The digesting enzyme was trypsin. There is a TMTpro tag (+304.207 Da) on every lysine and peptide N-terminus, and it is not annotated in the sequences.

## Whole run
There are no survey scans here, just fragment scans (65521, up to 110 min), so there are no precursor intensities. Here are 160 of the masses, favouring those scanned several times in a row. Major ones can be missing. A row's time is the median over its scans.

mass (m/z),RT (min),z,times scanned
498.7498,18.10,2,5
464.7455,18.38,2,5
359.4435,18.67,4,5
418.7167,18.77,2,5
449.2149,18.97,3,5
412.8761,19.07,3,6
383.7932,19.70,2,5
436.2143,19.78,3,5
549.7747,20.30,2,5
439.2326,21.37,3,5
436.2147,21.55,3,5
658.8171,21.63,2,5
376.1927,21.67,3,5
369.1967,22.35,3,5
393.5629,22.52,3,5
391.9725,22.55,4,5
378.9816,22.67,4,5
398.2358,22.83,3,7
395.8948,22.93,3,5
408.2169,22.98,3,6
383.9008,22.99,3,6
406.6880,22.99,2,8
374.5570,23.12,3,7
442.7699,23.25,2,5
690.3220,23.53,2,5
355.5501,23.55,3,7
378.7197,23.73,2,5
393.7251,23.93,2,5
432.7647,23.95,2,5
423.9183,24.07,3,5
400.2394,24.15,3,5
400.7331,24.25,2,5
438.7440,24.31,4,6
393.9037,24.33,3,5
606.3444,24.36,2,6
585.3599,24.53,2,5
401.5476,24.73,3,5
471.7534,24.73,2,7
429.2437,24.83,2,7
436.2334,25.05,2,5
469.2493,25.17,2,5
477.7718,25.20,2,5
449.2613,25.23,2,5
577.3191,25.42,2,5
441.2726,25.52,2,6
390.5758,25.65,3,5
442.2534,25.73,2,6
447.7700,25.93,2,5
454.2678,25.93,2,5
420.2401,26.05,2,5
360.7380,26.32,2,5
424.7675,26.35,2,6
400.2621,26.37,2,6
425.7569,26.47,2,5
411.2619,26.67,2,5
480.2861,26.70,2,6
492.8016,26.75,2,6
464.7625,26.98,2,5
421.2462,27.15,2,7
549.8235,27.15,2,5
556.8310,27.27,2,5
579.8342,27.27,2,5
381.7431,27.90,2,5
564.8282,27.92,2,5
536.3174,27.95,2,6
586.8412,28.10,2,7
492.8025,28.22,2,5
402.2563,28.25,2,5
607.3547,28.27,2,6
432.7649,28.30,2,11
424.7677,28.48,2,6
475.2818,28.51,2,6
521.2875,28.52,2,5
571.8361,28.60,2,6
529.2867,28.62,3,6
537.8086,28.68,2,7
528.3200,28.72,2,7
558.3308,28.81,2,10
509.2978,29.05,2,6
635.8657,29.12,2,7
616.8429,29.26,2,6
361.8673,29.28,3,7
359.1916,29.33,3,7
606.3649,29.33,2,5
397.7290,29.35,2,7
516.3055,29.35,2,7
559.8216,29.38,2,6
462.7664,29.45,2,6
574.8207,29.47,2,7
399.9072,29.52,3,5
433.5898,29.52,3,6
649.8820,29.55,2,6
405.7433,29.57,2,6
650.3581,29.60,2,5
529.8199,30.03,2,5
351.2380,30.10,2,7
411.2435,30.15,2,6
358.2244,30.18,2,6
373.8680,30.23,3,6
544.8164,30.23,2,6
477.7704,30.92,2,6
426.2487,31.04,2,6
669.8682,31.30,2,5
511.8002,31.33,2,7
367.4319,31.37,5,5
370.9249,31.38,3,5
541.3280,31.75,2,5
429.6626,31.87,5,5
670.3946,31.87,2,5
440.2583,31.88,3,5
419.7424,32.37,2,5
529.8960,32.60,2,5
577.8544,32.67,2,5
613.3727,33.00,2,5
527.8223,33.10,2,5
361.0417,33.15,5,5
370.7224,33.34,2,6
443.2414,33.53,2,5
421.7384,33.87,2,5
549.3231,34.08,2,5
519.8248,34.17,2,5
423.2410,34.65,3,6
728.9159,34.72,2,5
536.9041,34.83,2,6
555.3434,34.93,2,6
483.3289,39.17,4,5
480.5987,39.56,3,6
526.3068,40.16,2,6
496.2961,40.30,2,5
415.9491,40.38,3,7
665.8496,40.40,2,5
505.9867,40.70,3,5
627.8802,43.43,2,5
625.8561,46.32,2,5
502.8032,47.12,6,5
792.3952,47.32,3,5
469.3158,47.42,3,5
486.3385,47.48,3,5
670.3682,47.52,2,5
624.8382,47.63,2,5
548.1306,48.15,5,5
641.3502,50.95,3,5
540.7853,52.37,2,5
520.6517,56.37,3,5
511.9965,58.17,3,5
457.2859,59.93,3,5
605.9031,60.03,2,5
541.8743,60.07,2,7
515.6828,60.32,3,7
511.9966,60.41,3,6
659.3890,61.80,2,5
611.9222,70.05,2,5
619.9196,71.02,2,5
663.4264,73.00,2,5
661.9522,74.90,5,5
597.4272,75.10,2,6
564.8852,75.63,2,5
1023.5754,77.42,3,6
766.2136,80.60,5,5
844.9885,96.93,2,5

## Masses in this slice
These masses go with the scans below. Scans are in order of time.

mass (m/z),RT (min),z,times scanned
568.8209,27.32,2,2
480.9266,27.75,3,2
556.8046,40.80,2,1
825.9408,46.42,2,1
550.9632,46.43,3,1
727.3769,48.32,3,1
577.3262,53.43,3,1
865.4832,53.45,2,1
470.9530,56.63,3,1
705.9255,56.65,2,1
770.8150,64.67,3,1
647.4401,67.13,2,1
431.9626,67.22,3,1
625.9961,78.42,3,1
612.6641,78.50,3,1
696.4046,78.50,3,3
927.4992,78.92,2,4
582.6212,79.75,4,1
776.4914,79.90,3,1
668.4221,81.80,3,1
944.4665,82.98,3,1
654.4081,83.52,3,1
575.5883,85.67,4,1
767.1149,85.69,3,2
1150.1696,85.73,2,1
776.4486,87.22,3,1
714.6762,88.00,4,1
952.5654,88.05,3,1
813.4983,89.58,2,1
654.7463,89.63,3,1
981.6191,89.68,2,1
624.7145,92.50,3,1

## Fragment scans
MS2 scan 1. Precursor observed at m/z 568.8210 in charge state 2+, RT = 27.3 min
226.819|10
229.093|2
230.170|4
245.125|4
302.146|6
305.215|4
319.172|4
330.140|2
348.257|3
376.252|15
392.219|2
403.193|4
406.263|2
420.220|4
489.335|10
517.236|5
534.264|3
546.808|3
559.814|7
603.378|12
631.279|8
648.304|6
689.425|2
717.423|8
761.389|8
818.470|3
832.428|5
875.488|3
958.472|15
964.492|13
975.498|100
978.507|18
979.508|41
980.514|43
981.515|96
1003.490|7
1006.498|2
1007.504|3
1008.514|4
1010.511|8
Peptide call: AINNTGSR [0.99]
Ions assigned:
m/z 319.172: y3
m/z 420.220: y4
m/z 534.264: y5
m/z 648.304: y6
m/z 761.389: y7
m/z 376.252: b1
m/z 489.335: b2
m/z 603.378: b3
m/z 717.423: b4
m/z 818.470: b5
m/z 875.488: b6
m/z 245.125: y2-NH3
m/z 302.146: y3-NH3
m/z 403.193: y4-NH3
m/z 517.236: y5-NH3
m/z 631.279: y6-NH3
m/z 348.257: a1
m/z 689.425: a4
m/z 559.814: parent-H2O++
m/z 330.140: int NNT
m/z 305.215: cleaved tag

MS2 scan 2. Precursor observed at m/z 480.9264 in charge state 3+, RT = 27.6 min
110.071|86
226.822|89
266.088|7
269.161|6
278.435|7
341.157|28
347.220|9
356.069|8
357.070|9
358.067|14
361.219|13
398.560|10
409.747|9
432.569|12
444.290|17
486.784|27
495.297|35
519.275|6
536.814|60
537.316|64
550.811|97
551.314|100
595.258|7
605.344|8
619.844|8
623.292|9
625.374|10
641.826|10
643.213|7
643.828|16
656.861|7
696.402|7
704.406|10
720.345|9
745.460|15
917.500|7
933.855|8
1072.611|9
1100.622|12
Peptide call: RPYPPGQHGQ [0.55] / something unlisted [0.45]
Ions assigned:
m/z 341.157: y3
m/z 623.292: y6
m/z 720.345: y7
m/z 361.219: b3++
m/z 409.747: b4++
m/z 486.784: b6++
m/z 1100.622: b7
m/z 550.811: b7++
m/z 704.406: b3-NH3
m/z 110.071: imm H
m/z 551.314: b7++ iso1

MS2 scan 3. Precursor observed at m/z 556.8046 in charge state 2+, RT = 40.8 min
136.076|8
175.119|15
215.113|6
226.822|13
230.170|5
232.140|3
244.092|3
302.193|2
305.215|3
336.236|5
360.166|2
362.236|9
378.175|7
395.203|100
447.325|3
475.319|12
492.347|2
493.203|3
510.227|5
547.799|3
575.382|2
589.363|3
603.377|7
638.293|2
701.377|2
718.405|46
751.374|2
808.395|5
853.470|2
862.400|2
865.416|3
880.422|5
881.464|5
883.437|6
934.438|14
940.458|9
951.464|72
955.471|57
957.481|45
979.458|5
Peptide call: GLQDYGR [0.99]
Ions assigned:
m/z 175.119: y1
m/z 232.140: y2
m/z 395.203: y3
m/z 510.227: y4
m/z 638.293: y5
m/z 751.374: y6
m/z 362.236: b1
m/z 475.319: b2
m/z 603.377: b3
m/z 718.405: b4
m/z 881.464: b5
m/z 215.113: y2-NH3
m/z 378.175: y3-NH3
m/z 493.203: y4-NH3
m/z 701.377: b4-NH3
m/z 447.325: a2
m/z 575.382: a3
m/z 853.470: a5
m/z 547.799: parent-H2O++
m/z 244.092: int QD
m/z 136.076: imm Y
m/z 305.215: cleaved tag

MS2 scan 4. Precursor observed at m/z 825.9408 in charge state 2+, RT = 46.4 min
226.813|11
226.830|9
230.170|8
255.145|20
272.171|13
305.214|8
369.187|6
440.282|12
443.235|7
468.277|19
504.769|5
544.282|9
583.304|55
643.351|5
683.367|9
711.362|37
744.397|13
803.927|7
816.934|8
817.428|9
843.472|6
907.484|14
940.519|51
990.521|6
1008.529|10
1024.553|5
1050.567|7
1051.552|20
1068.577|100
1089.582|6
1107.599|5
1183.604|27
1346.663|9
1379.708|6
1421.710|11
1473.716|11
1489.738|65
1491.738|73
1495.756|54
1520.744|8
Peptide call: YDQPVTVTGNPR [0.99]
Ions assigned:
m/z 272.171: y2
m/z 443.235: y4
m/z 544.282: y5
m/z 643.351: y6
m/z 744.397: y7
m/z 843.472: y8
m/z 940.519: y9
m/z 1068.577: y10
m/z 1183.604: y11
m/z 468.277: b1
m/z 583.304: b2
m/z 711.362: b3
m/z 907.484: b5
m/z 1008.529: b6
m/z 1107.599: b7
m/z 1379.708: b10
m/z 255.145: y2-NH3
m/z 369.187: y3-NH3
m/z 1050.567: y10-H2O
m/z 1051.552: y10-NH3
m/z 990.521: b6-H2O
m/z 1089.582: b7-H2O
m/z 440.282: a1
m/z 683.367: a3
m/z 816.934: parent-H2O++
m/z 817.428: parent-NH3++
m/z 305.214: cleaved tag

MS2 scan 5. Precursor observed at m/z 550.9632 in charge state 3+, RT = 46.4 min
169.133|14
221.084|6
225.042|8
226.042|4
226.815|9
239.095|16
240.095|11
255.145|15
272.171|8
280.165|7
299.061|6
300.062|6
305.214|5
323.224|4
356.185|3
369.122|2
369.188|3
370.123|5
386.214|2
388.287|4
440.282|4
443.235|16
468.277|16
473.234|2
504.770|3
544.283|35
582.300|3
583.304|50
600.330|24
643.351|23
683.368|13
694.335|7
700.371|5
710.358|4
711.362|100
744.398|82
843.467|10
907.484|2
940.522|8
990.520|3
Same neutral mass as scan 4, at another charge and at about the same time. The peaks in common include scan 4's b5, y2, y4, y5, y6, y7, y8 and y9.
Peptide call: YDQPVTVTGNPR [0.99]
Ions assigned:
m/z 272.171: y2
m/z 386.214: y3
m/z 443.235: y4
m/z 544.283: y5
m/z 643.351: y6
m/z 744.398: y7
m/z 843.467: y8
m/z 940.522: y9
m/z 468.277: b1
m/z 583.304: b2
m/z 711.362: b3
m/z 907.484: b5
m/z 255.145: y2-NH3
m/z 369.188: y3-NH3
m/z 694.335: b3-NH3
m/z 990.520: b6-H2O
m/z 440.282: a1
m/z 683.368: a3
m/z 305.214: cleaved tag

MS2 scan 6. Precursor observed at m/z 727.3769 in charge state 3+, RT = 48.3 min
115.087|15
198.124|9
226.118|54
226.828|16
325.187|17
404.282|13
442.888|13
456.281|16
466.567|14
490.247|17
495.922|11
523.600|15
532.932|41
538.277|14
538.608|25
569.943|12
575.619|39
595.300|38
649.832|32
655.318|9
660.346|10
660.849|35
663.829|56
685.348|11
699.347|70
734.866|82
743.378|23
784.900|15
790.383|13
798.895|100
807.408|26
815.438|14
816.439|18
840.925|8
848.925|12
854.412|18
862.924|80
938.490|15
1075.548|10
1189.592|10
Peptide call: VYAGNEHNHAAQQPQVL [0.99]
Ions assigned:
m/z 456.281: y4
m/z 404.282: b1
m/z 938.490: b6
m/z 1075.548: b7
m/z 538.277: b7++
m/z 1189.592: b8
m/z 595.300: b8++
m/z 663.829: b9++
m/z 699.347: b10++
m/z 734.866: b11++
m/z 798.895: b12++
m/z 862.924: b13++
m/z 655.318: b9-NH3++
m/z 790.383: b12-NH3++
m/z 854.412: b13-NH3++
m/z 198.124: int QP-CO
m/z 226.118: int QP
m/z 325.187: int PQV

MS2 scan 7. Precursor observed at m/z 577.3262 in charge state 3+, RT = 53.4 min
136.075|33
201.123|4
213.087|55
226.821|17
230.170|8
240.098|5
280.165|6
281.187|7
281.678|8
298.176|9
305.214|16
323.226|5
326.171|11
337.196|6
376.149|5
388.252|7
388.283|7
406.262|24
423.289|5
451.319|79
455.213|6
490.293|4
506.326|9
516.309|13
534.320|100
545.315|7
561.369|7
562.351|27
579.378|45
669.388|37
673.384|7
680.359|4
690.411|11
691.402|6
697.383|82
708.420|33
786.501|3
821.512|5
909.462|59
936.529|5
Peptide call: TQYPDIEQK [0.99]
Ions assigned:
m/z 451.319: y1
m/z 579.378: y2
m/z 708.420: y3
m/z 821.512: y4
m/z 936.529: y5
m/z 406.262: b1
m/z 534.320: b2
m/z 697.383: b3
m/z 909.462: b5
m/z 561.369: y2-H2O
m/z 562.351: y2-NH3
m/z 281.678: y2-NH3++
m/z 690.411: y3-H2O
m/z 516.309: b2-H2O
m/z 680.359: b3-NH3
m/z 506.326: a2
m/z 669.388: a3
m/z 213.087: int PD
m/z 326.171: int PDI
m/z 376.149: int YPD
m/z 455.213: int PDIE
m/z 136.075: imm Y
m/z 305.214: cleaved tag

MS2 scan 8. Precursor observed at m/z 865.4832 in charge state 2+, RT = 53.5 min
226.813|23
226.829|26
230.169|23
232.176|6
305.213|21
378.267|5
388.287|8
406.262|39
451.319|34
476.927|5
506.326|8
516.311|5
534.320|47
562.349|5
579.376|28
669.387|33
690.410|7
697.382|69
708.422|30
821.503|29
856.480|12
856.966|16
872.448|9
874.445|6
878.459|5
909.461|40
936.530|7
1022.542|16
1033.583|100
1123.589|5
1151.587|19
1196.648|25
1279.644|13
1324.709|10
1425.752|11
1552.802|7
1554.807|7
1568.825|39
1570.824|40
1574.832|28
Same neutral mass as scan 7, in a different charge state and at about the same time. Recurring here: scan 7's b2, b3, b5, y1, y2, y3, y4 and y5.
Peptide call: TQYPDIEQK [0.99]
Ions assigned:
m/z 451.319: y1
m/z 579.376: y2
m/z 708.422: y3
m/z 821.503: y4
m/z 936.530: y5
m/z 1033.583: y6
m/z 1196.648: y7
m/z 1324.709: y8
m/z 406.262: b1
m/z 534.320: b2
m/z 697.382: b3
m/z 909.461: b5
m/z 1022.542: b6
m/z 1151.587: b7
m/z 1279.644: b8
m/z 562.349: y2-NH3
m/z 690.410: y3-H2O
m/z 516.311: b2-H2O
m/z 378.267: a1
m/z 506.326: a2
m/z 669.387: a3
m/z 1123.589: a7
m/z 856.480: parent-H2O++
m/z 856.966: parent-NH3++
m/z 305.213: cleaved tag

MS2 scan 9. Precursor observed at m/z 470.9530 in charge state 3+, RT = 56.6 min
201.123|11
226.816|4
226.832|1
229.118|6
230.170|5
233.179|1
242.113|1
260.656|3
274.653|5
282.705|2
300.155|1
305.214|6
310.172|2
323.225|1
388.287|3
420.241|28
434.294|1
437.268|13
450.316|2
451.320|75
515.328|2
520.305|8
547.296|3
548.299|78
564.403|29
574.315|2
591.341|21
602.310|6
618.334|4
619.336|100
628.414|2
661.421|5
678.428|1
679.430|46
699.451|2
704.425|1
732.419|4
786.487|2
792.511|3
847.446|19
Peptide call: DQAIDLK [0.99]
Ions assigned:
m/z 451.320: y1
m/z 564.403: y2
m/z 282.705: y2++
m/z 679.430: y3
m/z 792.511: y4
m/z 420.241: b1
m/z 548.299: b2
m/z 619.336: b3
m/z 732.419: b4
m/z 847.446: b5
m/z 434.294: y1-NH3
m/z 661.421: y3-H2O
m/z 602.310: b3-NH3
m/z 520.305: a2
m/z 591.341: a3
m/z 704.425: a4
m/z 201.123: int ID-CO
m/z 229.118: int ID
m/z 300.155: int AID
m/z 305.214: cleaved tag

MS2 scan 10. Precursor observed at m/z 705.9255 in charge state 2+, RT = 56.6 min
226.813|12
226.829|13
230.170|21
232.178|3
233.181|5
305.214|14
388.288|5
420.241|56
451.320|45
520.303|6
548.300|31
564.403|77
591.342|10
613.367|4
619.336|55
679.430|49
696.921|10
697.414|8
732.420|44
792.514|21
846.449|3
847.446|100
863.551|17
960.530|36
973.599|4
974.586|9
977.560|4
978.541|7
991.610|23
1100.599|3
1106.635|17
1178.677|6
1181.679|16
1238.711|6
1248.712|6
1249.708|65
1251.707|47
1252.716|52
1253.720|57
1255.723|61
The same neutral mass as scan 9, in a different charge state and at about the same time. Recurring here: that scan's b2, b3, b4, b5, y1, y2, y3 and y4.
Peptide call: DQAIDLK [0.99]
Ions assigned:
m/z 451.320: y1
m/z 564.403: y2
m/z 679.430: y3
m/z 792.514: y4
m/z 863.551: y5
m/z 991.610: y6
m/z 420.241: b1
m/z 548.300: b2
m/z 619.336: b3
m/z 732.420: b4
m/z 847.446: b5
m/z 960.530: b6
m/z 973.599: y6-H2O
m/z 974.586: y6-NH3
m/z 520.303: a2
m/z 591.342: a3
m/z 696.921: parent-H2O++
m/z 697.414: parent-NH3++
m/z 305.214: cleaved tag

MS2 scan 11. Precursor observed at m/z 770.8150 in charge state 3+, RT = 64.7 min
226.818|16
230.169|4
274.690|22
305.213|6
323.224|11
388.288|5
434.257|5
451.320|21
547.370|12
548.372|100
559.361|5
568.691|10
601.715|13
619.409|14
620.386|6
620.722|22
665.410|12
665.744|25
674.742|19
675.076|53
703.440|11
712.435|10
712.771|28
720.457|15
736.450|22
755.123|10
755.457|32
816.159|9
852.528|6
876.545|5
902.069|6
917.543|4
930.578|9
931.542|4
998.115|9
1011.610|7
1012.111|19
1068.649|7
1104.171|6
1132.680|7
Peptide call: VSAANATLGGLAKPK [0.60] / something unlisted [0.40]
Ions assigned:
m/z 451.320: y1
m/z 548.372: y2
m/z 274.690: y2++
m/z 930.578: b14++
m/z 902.069: y13-NH3++
m/z 305.213: cleaved tag

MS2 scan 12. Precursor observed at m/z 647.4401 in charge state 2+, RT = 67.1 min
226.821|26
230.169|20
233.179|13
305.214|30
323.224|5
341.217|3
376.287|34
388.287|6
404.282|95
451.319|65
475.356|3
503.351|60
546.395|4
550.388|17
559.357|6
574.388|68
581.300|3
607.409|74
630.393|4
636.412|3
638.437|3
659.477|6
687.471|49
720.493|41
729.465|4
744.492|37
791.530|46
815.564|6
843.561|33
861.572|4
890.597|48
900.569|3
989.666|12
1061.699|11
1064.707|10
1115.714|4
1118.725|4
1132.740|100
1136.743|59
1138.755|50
Peptide call: VVALGVK [0.99]
Ions assigned:
m/z 451.319: y1
m/z 550.388: y2
m/z 607.409: y3
m/z 720.493: y4
m/z 791.530: y5
m/z 890.597: y6
m/z 404.282: b1
m/z 503.351: b2
m/z 574.388: b3
m/z 687.471: b4
m/z 744.492: b5
m/z 843.561: b6
m/z 376.287: a1
m/z 475.356: a2
m/z 546.395: a3
m/z 659.477: a4
m/z 815.564: a6
m/z 638.437: parent-H2O++
m/z 341.217: int VALG
m/z 305.214: cleaved tag

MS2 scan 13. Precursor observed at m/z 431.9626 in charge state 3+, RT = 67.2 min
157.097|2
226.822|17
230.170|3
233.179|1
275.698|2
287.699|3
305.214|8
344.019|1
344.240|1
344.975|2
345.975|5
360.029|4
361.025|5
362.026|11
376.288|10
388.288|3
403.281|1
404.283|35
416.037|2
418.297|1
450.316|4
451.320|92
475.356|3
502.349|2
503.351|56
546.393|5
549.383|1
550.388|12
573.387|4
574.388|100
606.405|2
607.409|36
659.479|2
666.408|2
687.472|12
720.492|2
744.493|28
Same neutral mass as scan 12, at another charge and at about the same time. The peaks in common include scan 12's b2, b3, b4, b5, y1, y2, y3 and y4.
Peptide call: VVALGVK [0.99]
Ions assigned:
m/z 451.320: y1
m/z 550.388: y2
m/z 275.698: y2++
m/z 607.409: y3
m/z 720.492: y4
m/z 404.283: b1
m/z 503.351: b2
m/z 574.388: b3
m/z 687.472: b4
m/z 744.493: b5
m/z 376.288: a1
m/z 475.356: a2
m/z 546.393: a3
m/z 659.479: a4
m/z 157.097: int GV
m/z 305.214: cleaved tag

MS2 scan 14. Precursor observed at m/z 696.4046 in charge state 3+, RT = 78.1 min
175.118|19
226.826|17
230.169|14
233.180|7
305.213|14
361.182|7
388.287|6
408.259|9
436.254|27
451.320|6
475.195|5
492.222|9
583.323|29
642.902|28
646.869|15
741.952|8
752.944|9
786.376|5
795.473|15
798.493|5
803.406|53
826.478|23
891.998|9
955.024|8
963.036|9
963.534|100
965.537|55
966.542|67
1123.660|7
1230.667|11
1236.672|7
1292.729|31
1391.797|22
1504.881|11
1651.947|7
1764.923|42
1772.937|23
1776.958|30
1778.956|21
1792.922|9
Peptide call: MFIVGKPTIMGER [0.99]
Ions assigned:
m/z 175.118: y1
m/z 361.182: y3
m/z 492.222: y4
m/z 803.406: y7
m/z 1292.729: y9
m/z 646.869: y9++
m/z 1391.797: y10
m/z 1504.881: y11
m/z 752.944: y11++
m/z 1651.947: y12
m/z 826.478: y12++
m/z 436.254: b1
m/z 583.323: b2
m/z 795.473: b4
m/z 642.902: b6++
m/z 741.952: b8++
m/z 798.493: b9++
m/z 475.195: y4-NH3
m/z 786.376: y7-NH3
m/z 408.259: a1
m/z 305.213: cleaved tag

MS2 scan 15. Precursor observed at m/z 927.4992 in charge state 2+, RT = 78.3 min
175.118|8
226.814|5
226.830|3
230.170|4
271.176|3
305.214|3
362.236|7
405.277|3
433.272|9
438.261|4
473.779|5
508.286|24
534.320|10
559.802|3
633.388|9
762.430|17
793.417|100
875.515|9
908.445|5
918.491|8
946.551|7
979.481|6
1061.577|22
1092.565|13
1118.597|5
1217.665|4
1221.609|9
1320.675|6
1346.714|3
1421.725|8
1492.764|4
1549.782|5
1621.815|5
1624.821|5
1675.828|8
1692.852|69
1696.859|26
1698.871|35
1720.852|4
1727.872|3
Peptide call: GATVELADGVEGYLR [0.99]
Ions assigned:
m/z 175.118: y1
m/z 508.286: y4
m/z 793.417: y7
m/z 908.445: y8
m/z 979.481: y9
m/z 1092.565: y10
m/z 1221.609: y11
m/z 1320.675: y12
m/z 1421.725: y13
m/z 1492.764: y14
m/z 362.236: b1
m/z 433.272: b2
m/z 534.320: b3
m/z 633.388: b4
m/z 762.430: b5
m/z 875.515: b6
m/z 946.551: b7
m/z 1061.577: b8
m/z 1118.597: b9
m/z 1217.665: b10
m/z 1346.714: b11
m/z 271.176: y2-NH3
m/z 405.277: a2
m/z 918.491: parent-H2O++
m/z 305.214: cleaved tag

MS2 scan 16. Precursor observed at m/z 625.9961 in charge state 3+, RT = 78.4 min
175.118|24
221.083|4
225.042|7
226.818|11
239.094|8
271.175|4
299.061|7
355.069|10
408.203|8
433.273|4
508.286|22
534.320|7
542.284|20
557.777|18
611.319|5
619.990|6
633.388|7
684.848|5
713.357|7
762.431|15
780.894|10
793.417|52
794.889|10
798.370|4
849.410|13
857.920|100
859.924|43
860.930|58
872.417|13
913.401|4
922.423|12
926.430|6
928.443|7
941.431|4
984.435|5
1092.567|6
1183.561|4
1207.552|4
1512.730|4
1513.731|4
Against scan 15, this peptide measures about 21.98 Da heavier. Recurring here: scan 15's b2, b3, b4, b5, y1, y4 and y7.
Peptide call: GATVELADGVEGYLR + a sodium ion in place of a proton (+21.982 Da) (site open) [0.90]
Ions assigned:
m/z 175.118: y1
m/z 508.286: y4
m/z 793.417: y7
m/z 557.777: y10++
m/z 433.273: b2
m/z 534.320: b3
m/z 633.388: b4
m/z 762.431: b5
m/z 271.175: y2-NH3
m/z 913.401: y8-NH3
m/z 984.435: y9-NH3
m/z 713.357: y13-H2O++
m/z 619.990: parent-H2O+++

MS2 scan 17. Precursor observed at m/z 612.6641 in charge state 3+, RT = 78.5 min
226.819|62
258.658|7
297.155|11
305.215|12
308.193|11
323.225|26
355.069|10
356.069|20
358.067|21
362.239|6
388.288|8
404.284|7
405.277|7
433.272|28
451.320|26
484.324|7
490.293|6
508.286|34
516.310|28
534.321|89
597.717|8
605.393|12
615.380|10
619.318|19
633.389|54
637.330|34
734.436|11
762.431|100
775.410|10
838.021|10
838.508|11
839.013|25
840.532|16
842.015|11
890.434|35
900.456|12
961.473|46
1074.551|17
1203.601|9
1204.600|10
Compared with scan 15, this peptide measures about 18.01 Da lighter. The peaks in common include scan 15's b1, b2, b3, b4, b5 and y4. Shifted by that mass: scan 15's y8 to 890.434, y9 to 961.473, y10 to 1074.551, y11 to 1203.601.
Peptide call: GATVELAD(-h2o)GVEGYLR [0.60] / GATVELADGVE(-h2o)GYLR [0.15] / something unlisted [0.25]
These differ only in where the modification sits.
Ions assigned, taking the likeliest candidate:
m/z 508.286: y4
m/z 637.330: y5
m/z 890.434: y8
m/z 961.473: y9
m/z 1074.551: y10
m/z 1203.601: y11
m/z 362.239: b1
m/z 433.272: b2
m/z 534.321: b3
m/z 633.389: b4
m/z 762.431: b5
m/z 619.318: y5-H2O
m/z 775.410: y7-H2O
m/z 516.310: b3-H2O
m/z 615.380: b4-H2O
m/z 405.277: a2
m/z 605.393: a4
m/z 734.436: a5
m/z 305.215: cleaved tag
m/z 1204.600: y11 iso1

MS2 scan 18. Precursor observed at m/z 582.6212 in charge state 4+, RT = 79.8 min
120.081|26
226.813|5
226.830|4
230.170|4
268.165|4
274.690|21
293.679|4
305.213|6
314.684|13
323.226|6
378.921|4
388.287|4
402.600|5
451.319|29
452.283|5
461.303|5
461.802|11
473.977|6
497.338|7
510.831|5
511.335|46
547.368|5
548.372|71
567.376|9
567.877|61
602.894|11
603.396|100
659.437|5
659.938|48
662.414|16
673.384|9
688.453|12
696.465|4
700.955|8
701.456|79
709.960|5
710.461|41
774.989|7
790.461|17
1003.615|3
Peptide call: KQGVLALTFVNPK [0.99]
Ions assigned:
m/z 451.319: y1
m/z 548.372: y2
m/z 274.690: y2++
m/z 662.414: y3
m/z 461.802: b3++
m/z 511.335: b4++
m/z 567.877: b5++
m/z 603.396: b6++
m/z 659.938: b7++
m/z 710.461: b8++
m/z 701.456: b8-H2O++
m/z 774.989: b9-H2O++
m/z 120.081: imm F
m/z 305.213: cleaved tag

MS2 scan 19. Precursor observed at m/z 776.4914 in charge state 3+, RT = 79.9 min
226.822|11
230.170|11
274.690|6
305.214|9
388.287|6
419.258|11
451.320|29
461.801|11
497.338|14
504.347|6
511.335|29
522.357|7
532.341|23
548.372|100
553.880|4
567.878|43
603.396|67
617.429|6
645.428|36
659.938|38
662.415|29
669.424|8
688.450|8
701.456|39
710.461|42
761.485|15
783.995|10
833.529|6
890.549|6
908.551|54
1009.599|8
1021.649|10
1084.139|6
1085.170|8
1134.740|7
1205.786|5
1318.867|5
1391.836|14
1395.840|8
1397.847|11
Same neutral mass as scan 18, in a different charge state and at about the same time. Shared peaks include that scan's b5++, b6++, b7++, b8++, y1, y2, y2++ and y3.
Peptide call: KQGVLALTFVNPK [0.99]
Ions assigned:
m/z 451.320: y1
m/z 548.372: y2
m/z 274.690: y2++
m/z 662.415: y3
m/z 761.485: y4
m/z 908.551: y5
m/z 1009.599: y6
m/z 461.801: b3++
m/z 511.335: b4++
m/z 1134.740: b5
m/z 567.878: b5++
m/z 1205.786: b6
m/z 603.396: b6++
m/z 1318.867: b7
m/z 659.938: b7++
m/z 710.461: b8++
m/z 783.995: b9++
m/z 833.529: b10++
m/z 890.549: b11++
m/z 701.456: b8-H2O++
m/z 305.214: cleaved tag

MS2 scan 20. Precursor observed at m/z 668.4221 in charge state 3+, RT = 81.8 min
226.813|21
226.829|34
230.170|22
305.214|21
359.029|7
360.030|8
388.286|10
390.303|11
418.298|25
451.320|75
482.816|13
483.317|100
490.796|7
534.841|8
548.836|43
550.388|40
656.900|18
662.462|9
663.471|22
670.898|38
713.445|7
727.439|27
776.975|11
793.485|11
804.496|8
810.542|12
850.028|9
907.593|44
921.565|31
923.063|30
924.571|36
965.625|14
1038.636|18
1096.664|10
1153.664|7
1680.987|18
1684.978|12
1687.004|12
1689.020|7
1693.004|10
Peptide call: IKDMPFLVK [0.99]
Ions assigned:
m/z 451.320: y1
m/z 550.388: y2
m/z 663.471: y3
m/z 810.542: y4
m/z 907.593: y5
m/z 1038.636: y6
m/z 1153.664: y7
m/z 793.485: y8++
m/z 418.298: b1
m/z 965.625: b3
m/z 483.317: b3++
m/z 1096.664: b4
m/z 548.836: b4++
m/z 670.898: b6++
m/z 727.439: b7++
m/z 776.975: b8++
m/z 390.303: a1
m/z 305.214: cleaved tag

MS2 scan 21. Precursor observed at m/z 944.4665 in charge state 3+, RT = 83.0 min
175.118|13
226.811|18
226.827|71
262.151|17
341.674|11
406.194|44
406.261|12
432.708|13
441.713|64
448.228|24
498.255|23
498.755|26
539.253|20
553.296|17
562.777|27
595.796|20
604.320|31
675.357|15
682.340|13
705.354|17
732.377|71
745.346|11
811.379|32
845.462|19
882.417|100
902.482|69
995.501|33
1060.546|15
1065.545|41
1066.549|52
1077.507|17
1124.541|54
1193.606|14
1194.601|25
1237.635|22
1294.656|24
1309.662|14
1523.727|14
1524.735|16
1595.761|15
Peptide call: TM(ox)EEALELANDTQYGLGAGVWSR [0.99]
Ions assigned:
m/z 175.118: y1
m/z 262.151: y2
m/z 448.228: y3
m/z 604.320: y5
m/z 675.357: y6
m/z 732.377: y7
m/z 845.462: y8
m/z 902.482: y9
m/z 1065.545: y10
m/z 1193.606: y11
m/z 1294.656: y12
m/z 1523.727: y14
m/z 406.261: b1
m/z 553.296: b2
m/z 682.340: b3
m/z 811.379: b4
m/z 882.417: b5
m/z 995.501: b6
m/z 1124.541: b7
m/z 1237.635: b8
m/z 1060.546: b7-CH4SO
m/z 1066.549: y10 iso1
m/z 1524.735: y14 iso1

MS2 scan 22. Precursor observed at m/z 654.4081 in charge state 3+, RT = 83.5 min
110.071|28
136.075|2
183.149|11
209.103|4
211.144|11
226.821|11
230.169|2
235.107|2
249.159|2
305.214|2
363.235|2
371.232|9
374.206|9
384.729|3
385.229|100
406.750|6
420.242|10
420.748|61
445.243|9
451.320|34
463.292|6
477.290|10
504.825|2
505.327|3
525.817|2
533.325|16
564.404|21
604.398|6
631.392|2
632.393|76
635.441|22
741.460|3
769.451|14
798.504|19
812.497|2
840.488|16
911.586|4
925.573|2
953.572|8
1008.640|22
Peptide call: DLVHAIPLYAIK [0.99]
Ions assigned:
m/z 451.320: y1
m/z 564.404: y2
m/z 635.441: y3
m/z 798.504: y4
m/z 911.586: y5
m/z 1008.640: y6
m/z 504.825: y6++
m/z 420.242: b1
m/z 533.325: b2
m/z 632.393: b3
m/z 769.451: b4
m/z 385.229: b4++
m/z 840.488: b5
m/z 420.748: b5++
m/z 953.572: b6
m/z 477.290: b6++
m/z 525.817: b7++
m/z 505.327: a2
m/z 604.398: a3
m/z 741.460: a4
m/z 812.497: a5
m/z 925.573: a6
m/z 183.149: int IP-CO
m/z 209.103: int HA
m/z 211.144: int IP
m/z 235.107: int YA
m/z 374.206: int PLY
m/z 445.243: int PLYA
m/z 110.071: imm H
m/z 136.075: imm Y
m/z 305.214: cleaved tag

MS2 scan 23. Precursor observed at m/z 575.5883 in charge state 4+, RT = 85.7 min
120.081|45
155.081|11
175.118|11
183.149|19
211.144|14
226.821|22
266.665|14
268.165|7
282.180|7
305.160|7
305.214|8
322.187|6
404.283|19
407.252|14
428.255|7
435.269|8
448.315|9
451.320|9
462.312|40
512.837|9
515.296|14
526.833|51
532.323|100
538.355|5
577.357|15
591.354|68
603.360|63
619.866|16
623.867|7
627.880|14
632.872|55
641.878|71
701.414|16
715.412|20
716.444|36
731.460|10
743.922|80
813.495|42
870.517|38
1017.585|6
Peptide call: VSKEETFGPLAPLFR [0.99]
Ions assigned:
m/z 175.118: y1
m/z 322.187: y2
m/z 435.269: y3
m/z 532.323: y4
m/z 266.665: y4++
m/z 603.360: y5
m/z 716.444: y6
m/z 813.495: y7
m/z 407.252: y7++
m/z 870.517: y8
m/z 1017.585: y9
m/z 404.283: b1
m/z 462.312: b3++
m/z 526.833: b4++
m/z 591.354: b5++
m/z 641.878: b6++
m/z 715.412: b7++
m/z 743.922: b8++
m/z 305.160: y2-NH3
m/z 515.296: y4-NH3
m/z 632.872: b6-H2O++
m/z 155.081: int GP
m/z 183.149: int PL-CO
m/z 211.144: int PL
m/z 268.165: int GPL
m/z 282.180: int PLA
m/z 120.081: imm F
m/z 305.214: cleaved tag

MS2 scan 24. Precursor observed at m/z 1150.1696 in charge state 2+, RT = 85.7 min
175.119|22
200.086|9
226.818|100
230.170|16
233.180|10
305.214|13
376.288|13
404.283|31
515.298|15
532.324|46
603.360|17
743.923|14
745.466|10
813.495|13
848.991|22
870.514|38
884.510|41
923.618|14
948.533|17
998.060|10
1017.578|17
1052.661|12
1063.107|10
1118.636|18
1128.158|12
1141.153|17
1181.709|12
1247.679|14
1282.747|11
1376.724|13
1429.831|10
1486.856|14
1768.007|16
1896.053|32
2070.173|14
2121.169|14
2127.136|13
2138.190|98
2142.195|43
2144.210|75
The same neutral mass as scan 23, at another charge and at about the same time. The peaks in common include scan 23's b1, b8++, y1, y4, y5, y7, y8 and y9.
Peptide call: VSKEETFGPLAPLFR [0.99]
Ions assigned:
m/z 175.119: y1
m/z 532.324: y4
m/z 603.360: y5
m/z 813.495: y7
m/z 870.514: y8
m/z 1017.578: y9
m/z 1118.636: y10
m/z 1247.679: y11
m/z 1376.724: y12
m/z 1896.053: y14
m/z 948.533: y14++
m/z 404.283: b1
m/z 923.618: b3
m/z 1052.661: b4
m/z 1181.709: b5
m/z 1282.747: b6
m/z 1429.831: b7
m/z 1486.856: b8
m/z 743.923: b8++
m/z 848.991: b10++
m/z 1768.007: b11
m/z 884.510: b11++
m/z 1063.107: b14++
m/z 515.298: y4-NH3
m/z 376.288: a1
m/z 1141.153: parent-H2O++
m/z 305.214: cleaved tag

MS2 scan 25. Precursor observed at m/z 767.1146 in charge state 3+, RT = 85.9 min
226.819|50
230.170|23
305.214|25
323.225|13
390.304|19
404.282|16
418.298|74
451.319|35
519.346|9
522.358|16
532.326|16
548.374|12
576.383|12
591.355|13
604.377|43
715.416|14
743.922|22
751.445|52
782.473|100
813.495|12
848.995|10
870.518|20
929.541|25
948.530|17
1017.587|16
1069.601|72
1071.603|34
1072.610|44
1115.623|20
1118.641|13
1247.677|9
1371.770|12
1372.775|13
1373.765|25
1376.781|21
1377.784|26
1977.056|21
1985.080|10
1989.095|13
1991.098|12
Same neutral mass as scan 23, in a different charge state and at about the same time. The peaks in common include that scan's b1, b5++, b7++, b8++, y4, y7, y8 and y9.
Peptide call: VSKEETFGPLAPLFR [0.99]
Ions assigned:
m/z 532.326: y4
m/z 813.495: y7
m/z 870.518: y8
m/z 1017.587: y9
m/z 1118.641: y10
m/z 1247.677: y11
m/z 948.530: y14++
m/z 404.282: b1
m/z 591.355: b5++
m/z 715.416: b7++
m/z 743.922: b8++
m/z 848.995: b10++
m/z 305.214: cleaved tag

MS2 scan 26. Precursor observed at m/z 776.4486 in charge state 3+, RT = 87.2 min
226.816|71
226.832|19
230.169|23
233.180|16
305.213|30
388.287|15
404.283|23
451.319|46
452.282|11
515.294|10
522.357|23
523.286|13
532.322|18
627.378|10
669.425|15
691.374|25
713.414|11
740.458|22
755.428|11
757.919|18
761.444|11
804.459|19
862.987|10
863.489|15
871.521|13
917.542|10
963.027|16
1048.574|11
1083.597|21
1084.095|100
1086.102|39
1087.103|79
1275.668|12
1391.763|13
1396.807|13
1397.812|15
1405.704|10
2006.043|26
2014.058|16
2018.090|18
Peptide call: VSKEET(fo)FGPLAPLFR [0.35] / something unlisted [0.65]
Ions assigned:
m/z 532.322: y4
m/z 1275.668: y11
m/z 404.283: b1
m/z 757.919: b8++
m/z 862.987: b10++
m/z 515.294: y4-NH3
m/z 305.213: cleaved tag
m/z 863.489: b10++ iso1

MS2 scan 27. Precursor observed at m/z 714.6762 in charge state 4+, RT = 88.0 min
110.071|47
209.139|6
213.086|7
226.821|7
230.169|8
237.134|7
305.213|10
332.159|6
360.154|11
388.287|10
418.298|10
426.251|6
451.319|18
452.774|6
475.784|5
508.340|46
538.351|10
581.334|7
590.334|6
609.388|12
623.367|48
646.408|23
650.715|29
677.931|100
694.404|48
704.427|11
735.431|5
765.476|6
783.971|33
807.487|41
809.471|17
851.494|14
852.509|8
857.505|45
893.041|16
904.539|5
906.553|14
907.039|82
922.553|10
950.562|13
Peptide call: LLDYIKPDFVHVLAN(deam)GK [0.99]
Ions assigned:
m/z 451.319: y1
m/z 508.340: y2
m/z 623.367: y3
m/z 694.404: y4
m/z 807.487: y5
m/z 906.553: y6
m/z 418.298: b1
m/z 646.408: b3
m/z 809.471: b4
m/z 922.553: b5
m/z 677.931: b6++
m/z 783.971: b8++
m/z 857.505: b9++
m/z 907.039: b10++
m/z 650.715: b11+++
m/z 904.539: b5-H2O
m/z 209.139: int VH-CO
m/z 213.086: int PD
m/z 237.134: int VH
m/z 360.154: int PDF
m/z 110.071: imm H
m/z 305.213: cleaved tag

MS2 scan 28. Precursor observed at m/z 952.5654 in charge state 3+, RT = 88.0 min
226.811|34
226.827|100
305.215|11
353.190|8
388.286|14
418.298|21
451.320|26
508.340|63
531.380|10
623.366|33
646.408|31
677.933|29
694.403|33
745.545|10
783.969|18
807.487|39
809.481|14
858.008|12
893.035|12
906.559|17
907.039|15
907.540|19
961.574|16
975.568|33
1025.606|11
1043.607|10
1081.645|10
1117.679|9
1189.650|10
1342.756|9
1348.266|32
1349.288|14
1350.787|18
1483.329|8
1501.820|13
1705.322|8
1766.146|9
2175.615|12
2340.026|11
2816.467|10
The same neutral mass as scan 27, in a different charge state and at about the same time. Recurring here: scan 27's b8++, b10++, y1, y2, y3, y4, y5 and y6.
Peptide call: LLDYIKPDFVHVLAN(deam)GK [0.99]
Ions assigned:
m/z 451.320: y1
m/z 508.340: y2
m/z 623.366: y3
m/z 694.403: y4
m/z 807.487: y5
m/z 906.559: y6
m/z 1043.607: y7
m/z 1501.820: y11
m/z 418.298: b1
m/z 531.380: b2
m/z 646.408: b3
m/z 677.933: b6++
m/z 783.969: b8++
m/z 907.039: b10++
m/z 975.568: b11++
m/z 1081.645: b13++
m/z 305.215: cleaved tag
m/z 907.540: b10++ iso1

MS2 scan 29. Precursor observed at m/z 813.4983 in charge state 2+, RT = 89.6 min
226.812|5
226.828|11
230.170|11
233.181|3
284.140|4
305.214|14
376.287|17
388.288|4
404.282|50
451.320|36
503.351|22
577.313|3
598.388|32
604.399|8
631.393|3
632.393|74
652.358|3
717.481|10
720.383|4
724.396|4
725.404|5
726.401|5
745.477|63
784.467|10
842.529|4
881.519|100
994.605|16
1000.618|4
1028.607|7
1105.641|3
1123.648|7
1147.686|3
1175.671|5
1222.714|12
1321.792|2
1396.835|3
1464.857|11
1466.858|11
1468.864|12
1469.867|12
Peptide call: VVELPWFK [0.99]
Ions assigned:
m/z 451.320: y1
m/z 598.388: y2
m/z 784.467: y3
m/z 881.519: y4
m/z 994.605: y5
m/z 1123.648: y6
m/z 1222.714: y7
m/z 404.282: b1
m/z 503.351: b2
m/z 632.393: b3
m/z 745.477: b4
m/z 842.529: b5
m/z 1028.607: b6
m/z 1175.671: b7
m/z 1105.641: y6-H2O
m/z 376.287: a1
m/z 604.399: a3
m/z 717.481: a4
m/z 1000.618: a6
m/z 1147.686: a7
m/z 284.140: int PW
m/z 305.214: cleaved tag

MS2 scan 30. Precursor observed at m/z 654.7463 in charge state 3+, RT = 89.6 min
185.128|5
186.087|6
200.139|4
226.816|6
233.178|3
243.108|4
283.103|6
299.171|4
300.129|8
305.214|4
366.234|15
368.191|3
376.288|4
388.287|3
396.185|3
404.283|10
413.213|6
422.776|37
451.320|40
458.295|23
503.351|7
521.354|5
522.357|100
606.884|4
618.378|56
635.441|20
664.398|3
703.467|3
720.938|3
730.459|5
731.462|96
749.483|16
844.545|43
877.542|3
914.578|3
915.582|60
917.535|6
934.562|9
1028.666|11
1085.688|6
Peptide call: VVDILALGQNIAK [0.99]
Ions assigned:
m/z 451.320: y1
m/z 522.357: y2
m/z 635.441: y3
m/z 749.483: y4
m/z 877.542: y5
m/z 934.562: y6
m/z 404.283: b1
m/z 503.351: b2
m/z 618.378: b3
m/z 731.462: b4
m/z 844.545: b5
m/z 915.582: b6
m/z 1028.666: b7
m/z 1085.688: b8
m/z 917.535: y6-NH3
m/z 376.288: a1
m/z 703.467: a4
m/z 185.128: int LA
m/z 186.087: int GQ
m/z 243.108: int QN
m/z 299.171: int LGQ
m/z 300.129: int GQN
m/z 413.213: int LGQN
m/z 305.214: cleaved tag

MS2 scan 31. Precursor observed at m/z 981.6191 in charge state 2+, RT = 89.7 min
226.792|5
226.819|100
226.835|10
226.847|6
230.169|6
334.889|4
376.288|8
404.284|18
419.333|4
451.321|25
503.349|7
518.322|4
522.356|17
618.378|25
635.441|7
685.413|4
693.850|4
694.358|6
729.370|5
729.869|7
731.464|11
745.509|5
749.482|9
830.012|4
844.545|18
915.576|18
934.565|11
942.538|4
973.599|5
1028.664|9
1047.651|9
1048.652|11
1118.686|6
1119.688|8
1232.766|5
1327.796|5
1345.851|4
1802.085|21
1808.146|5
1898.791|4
The same neutral mass as scan 30, in a different charge state and at about the same time. The peaks in common include that scan's b5, b6, b7, y1, y2, y3, y4 and y6.
Peptide call: VVDILALGQNIAK [0.99]
Ions assigned:
m/z 451.321: y1
m/z 522.356: y2
m/z 635.441: y3
m/z 749.482: y4
m/z 934.565: y6
m/z 1047.651: y7
m/z 1118.686: y8
m/z 404.284: b1
m/z 503.349: b2
m/z 618.378: b3
m/z 731.464: b4
m/z 844.545: b5
m/z 915.576: b6
m/z 1028.664: b7
m/z 1327.796: b10
m/z 376.288: a1
m/z 1048.652: y7 iso1
m/z 1119.688: y8 iso1

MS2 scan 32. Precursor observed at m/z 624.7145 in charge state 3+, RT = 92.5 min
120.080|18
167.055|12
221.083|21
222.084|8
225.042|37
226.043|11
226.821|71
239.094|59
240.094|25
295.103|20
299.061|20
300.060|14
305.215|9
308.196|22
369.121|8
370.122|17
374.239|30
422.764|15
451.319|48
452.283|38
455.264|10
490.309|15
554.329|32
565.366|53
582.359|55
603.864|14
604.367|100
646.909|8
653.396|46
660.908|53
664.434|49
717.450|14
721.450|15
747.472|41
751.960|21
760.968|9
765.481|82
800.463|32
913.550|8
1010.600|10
Peptide call: FIVTPPLFAMK [0.99]
Ions assigned:
m/z 451.319: y1
m/z 582.359: y2
m/z 653.396: y3
m/z 800.463: y4
m/z 913.550: y5
m/z 1010.600: y6
m/z 554.329: y7++
m/z 452.283: b1
m/z 565.366: b2
m/z 664.434: b3
m/z 765.481: b4
m/z 747.472: b4-H2O
m/z 308.196: int PPL
m/z 455.264: int PPLF
m/z 120.080: imm F
m/z 305.215: cleaved tag

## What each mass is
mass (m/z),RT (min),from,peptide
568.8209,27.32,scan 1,AINNTGSR
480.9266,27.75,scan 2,RPYPPGQHGQ (uncertain)
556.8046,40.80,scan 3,GLQDYGR
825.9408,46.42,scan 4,YDQPVTVTGNPR
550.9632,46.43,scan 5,YDQPVTVTGNPR
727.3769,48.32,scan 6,VYAGNEHNHAAQQPQVL
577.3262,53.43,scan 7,TQYPDIEQK
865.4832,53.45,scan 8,TQYPDIEQK
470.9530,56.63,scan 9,DQAIDLK
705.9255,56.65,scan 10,DQAIDLK
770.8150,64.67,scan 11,VSAANATLGGLAKPK (uncertain)
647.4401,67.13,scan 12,VVALGVK
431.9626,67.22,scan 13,VVALGVK
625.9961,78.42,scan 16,"GATVELADGVEGYLR and a sodium ion in place of a proton (+21.982 Da), position not fixed by the fragments"
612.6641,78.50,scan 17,GATVELAD(-h2o)GVEGYLR (uncertain)
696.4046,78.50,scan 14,MFIVGKPTIMGER
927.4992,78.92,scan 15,GATVELADGVEGYLR
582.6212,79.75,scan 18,KQGVLALTFVNPK
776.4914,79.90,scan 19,KQGVLALTFVNPK
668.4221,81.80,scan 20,IKDMPFLVK
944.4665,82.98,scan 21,TM(ox)EEALELANDTQYGLGAGVWSR
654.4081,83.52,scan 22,DLVHAIPLYAIK
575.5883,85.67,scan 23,VSKEETFGPLAPLFR
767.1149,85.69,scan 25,VSKEETFGPLAPLFR
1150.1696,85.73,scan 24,VSKEETFGPLAPLFR
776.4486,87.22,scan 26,VSKEET(fo)FGPLAPLFR (only a guess)
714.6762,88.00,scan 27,LLDYIKPDFVHVLAN(deam)GK
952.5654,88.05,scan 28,LLDYIKPDFVHVLAN(deam)GK
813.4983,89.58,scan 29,VVELPWFK
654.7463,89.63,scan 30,VVDILALGQNIAK
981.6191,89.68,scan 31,VVDILALGQNIAK
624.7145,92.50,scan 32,FIVTPPLFAMK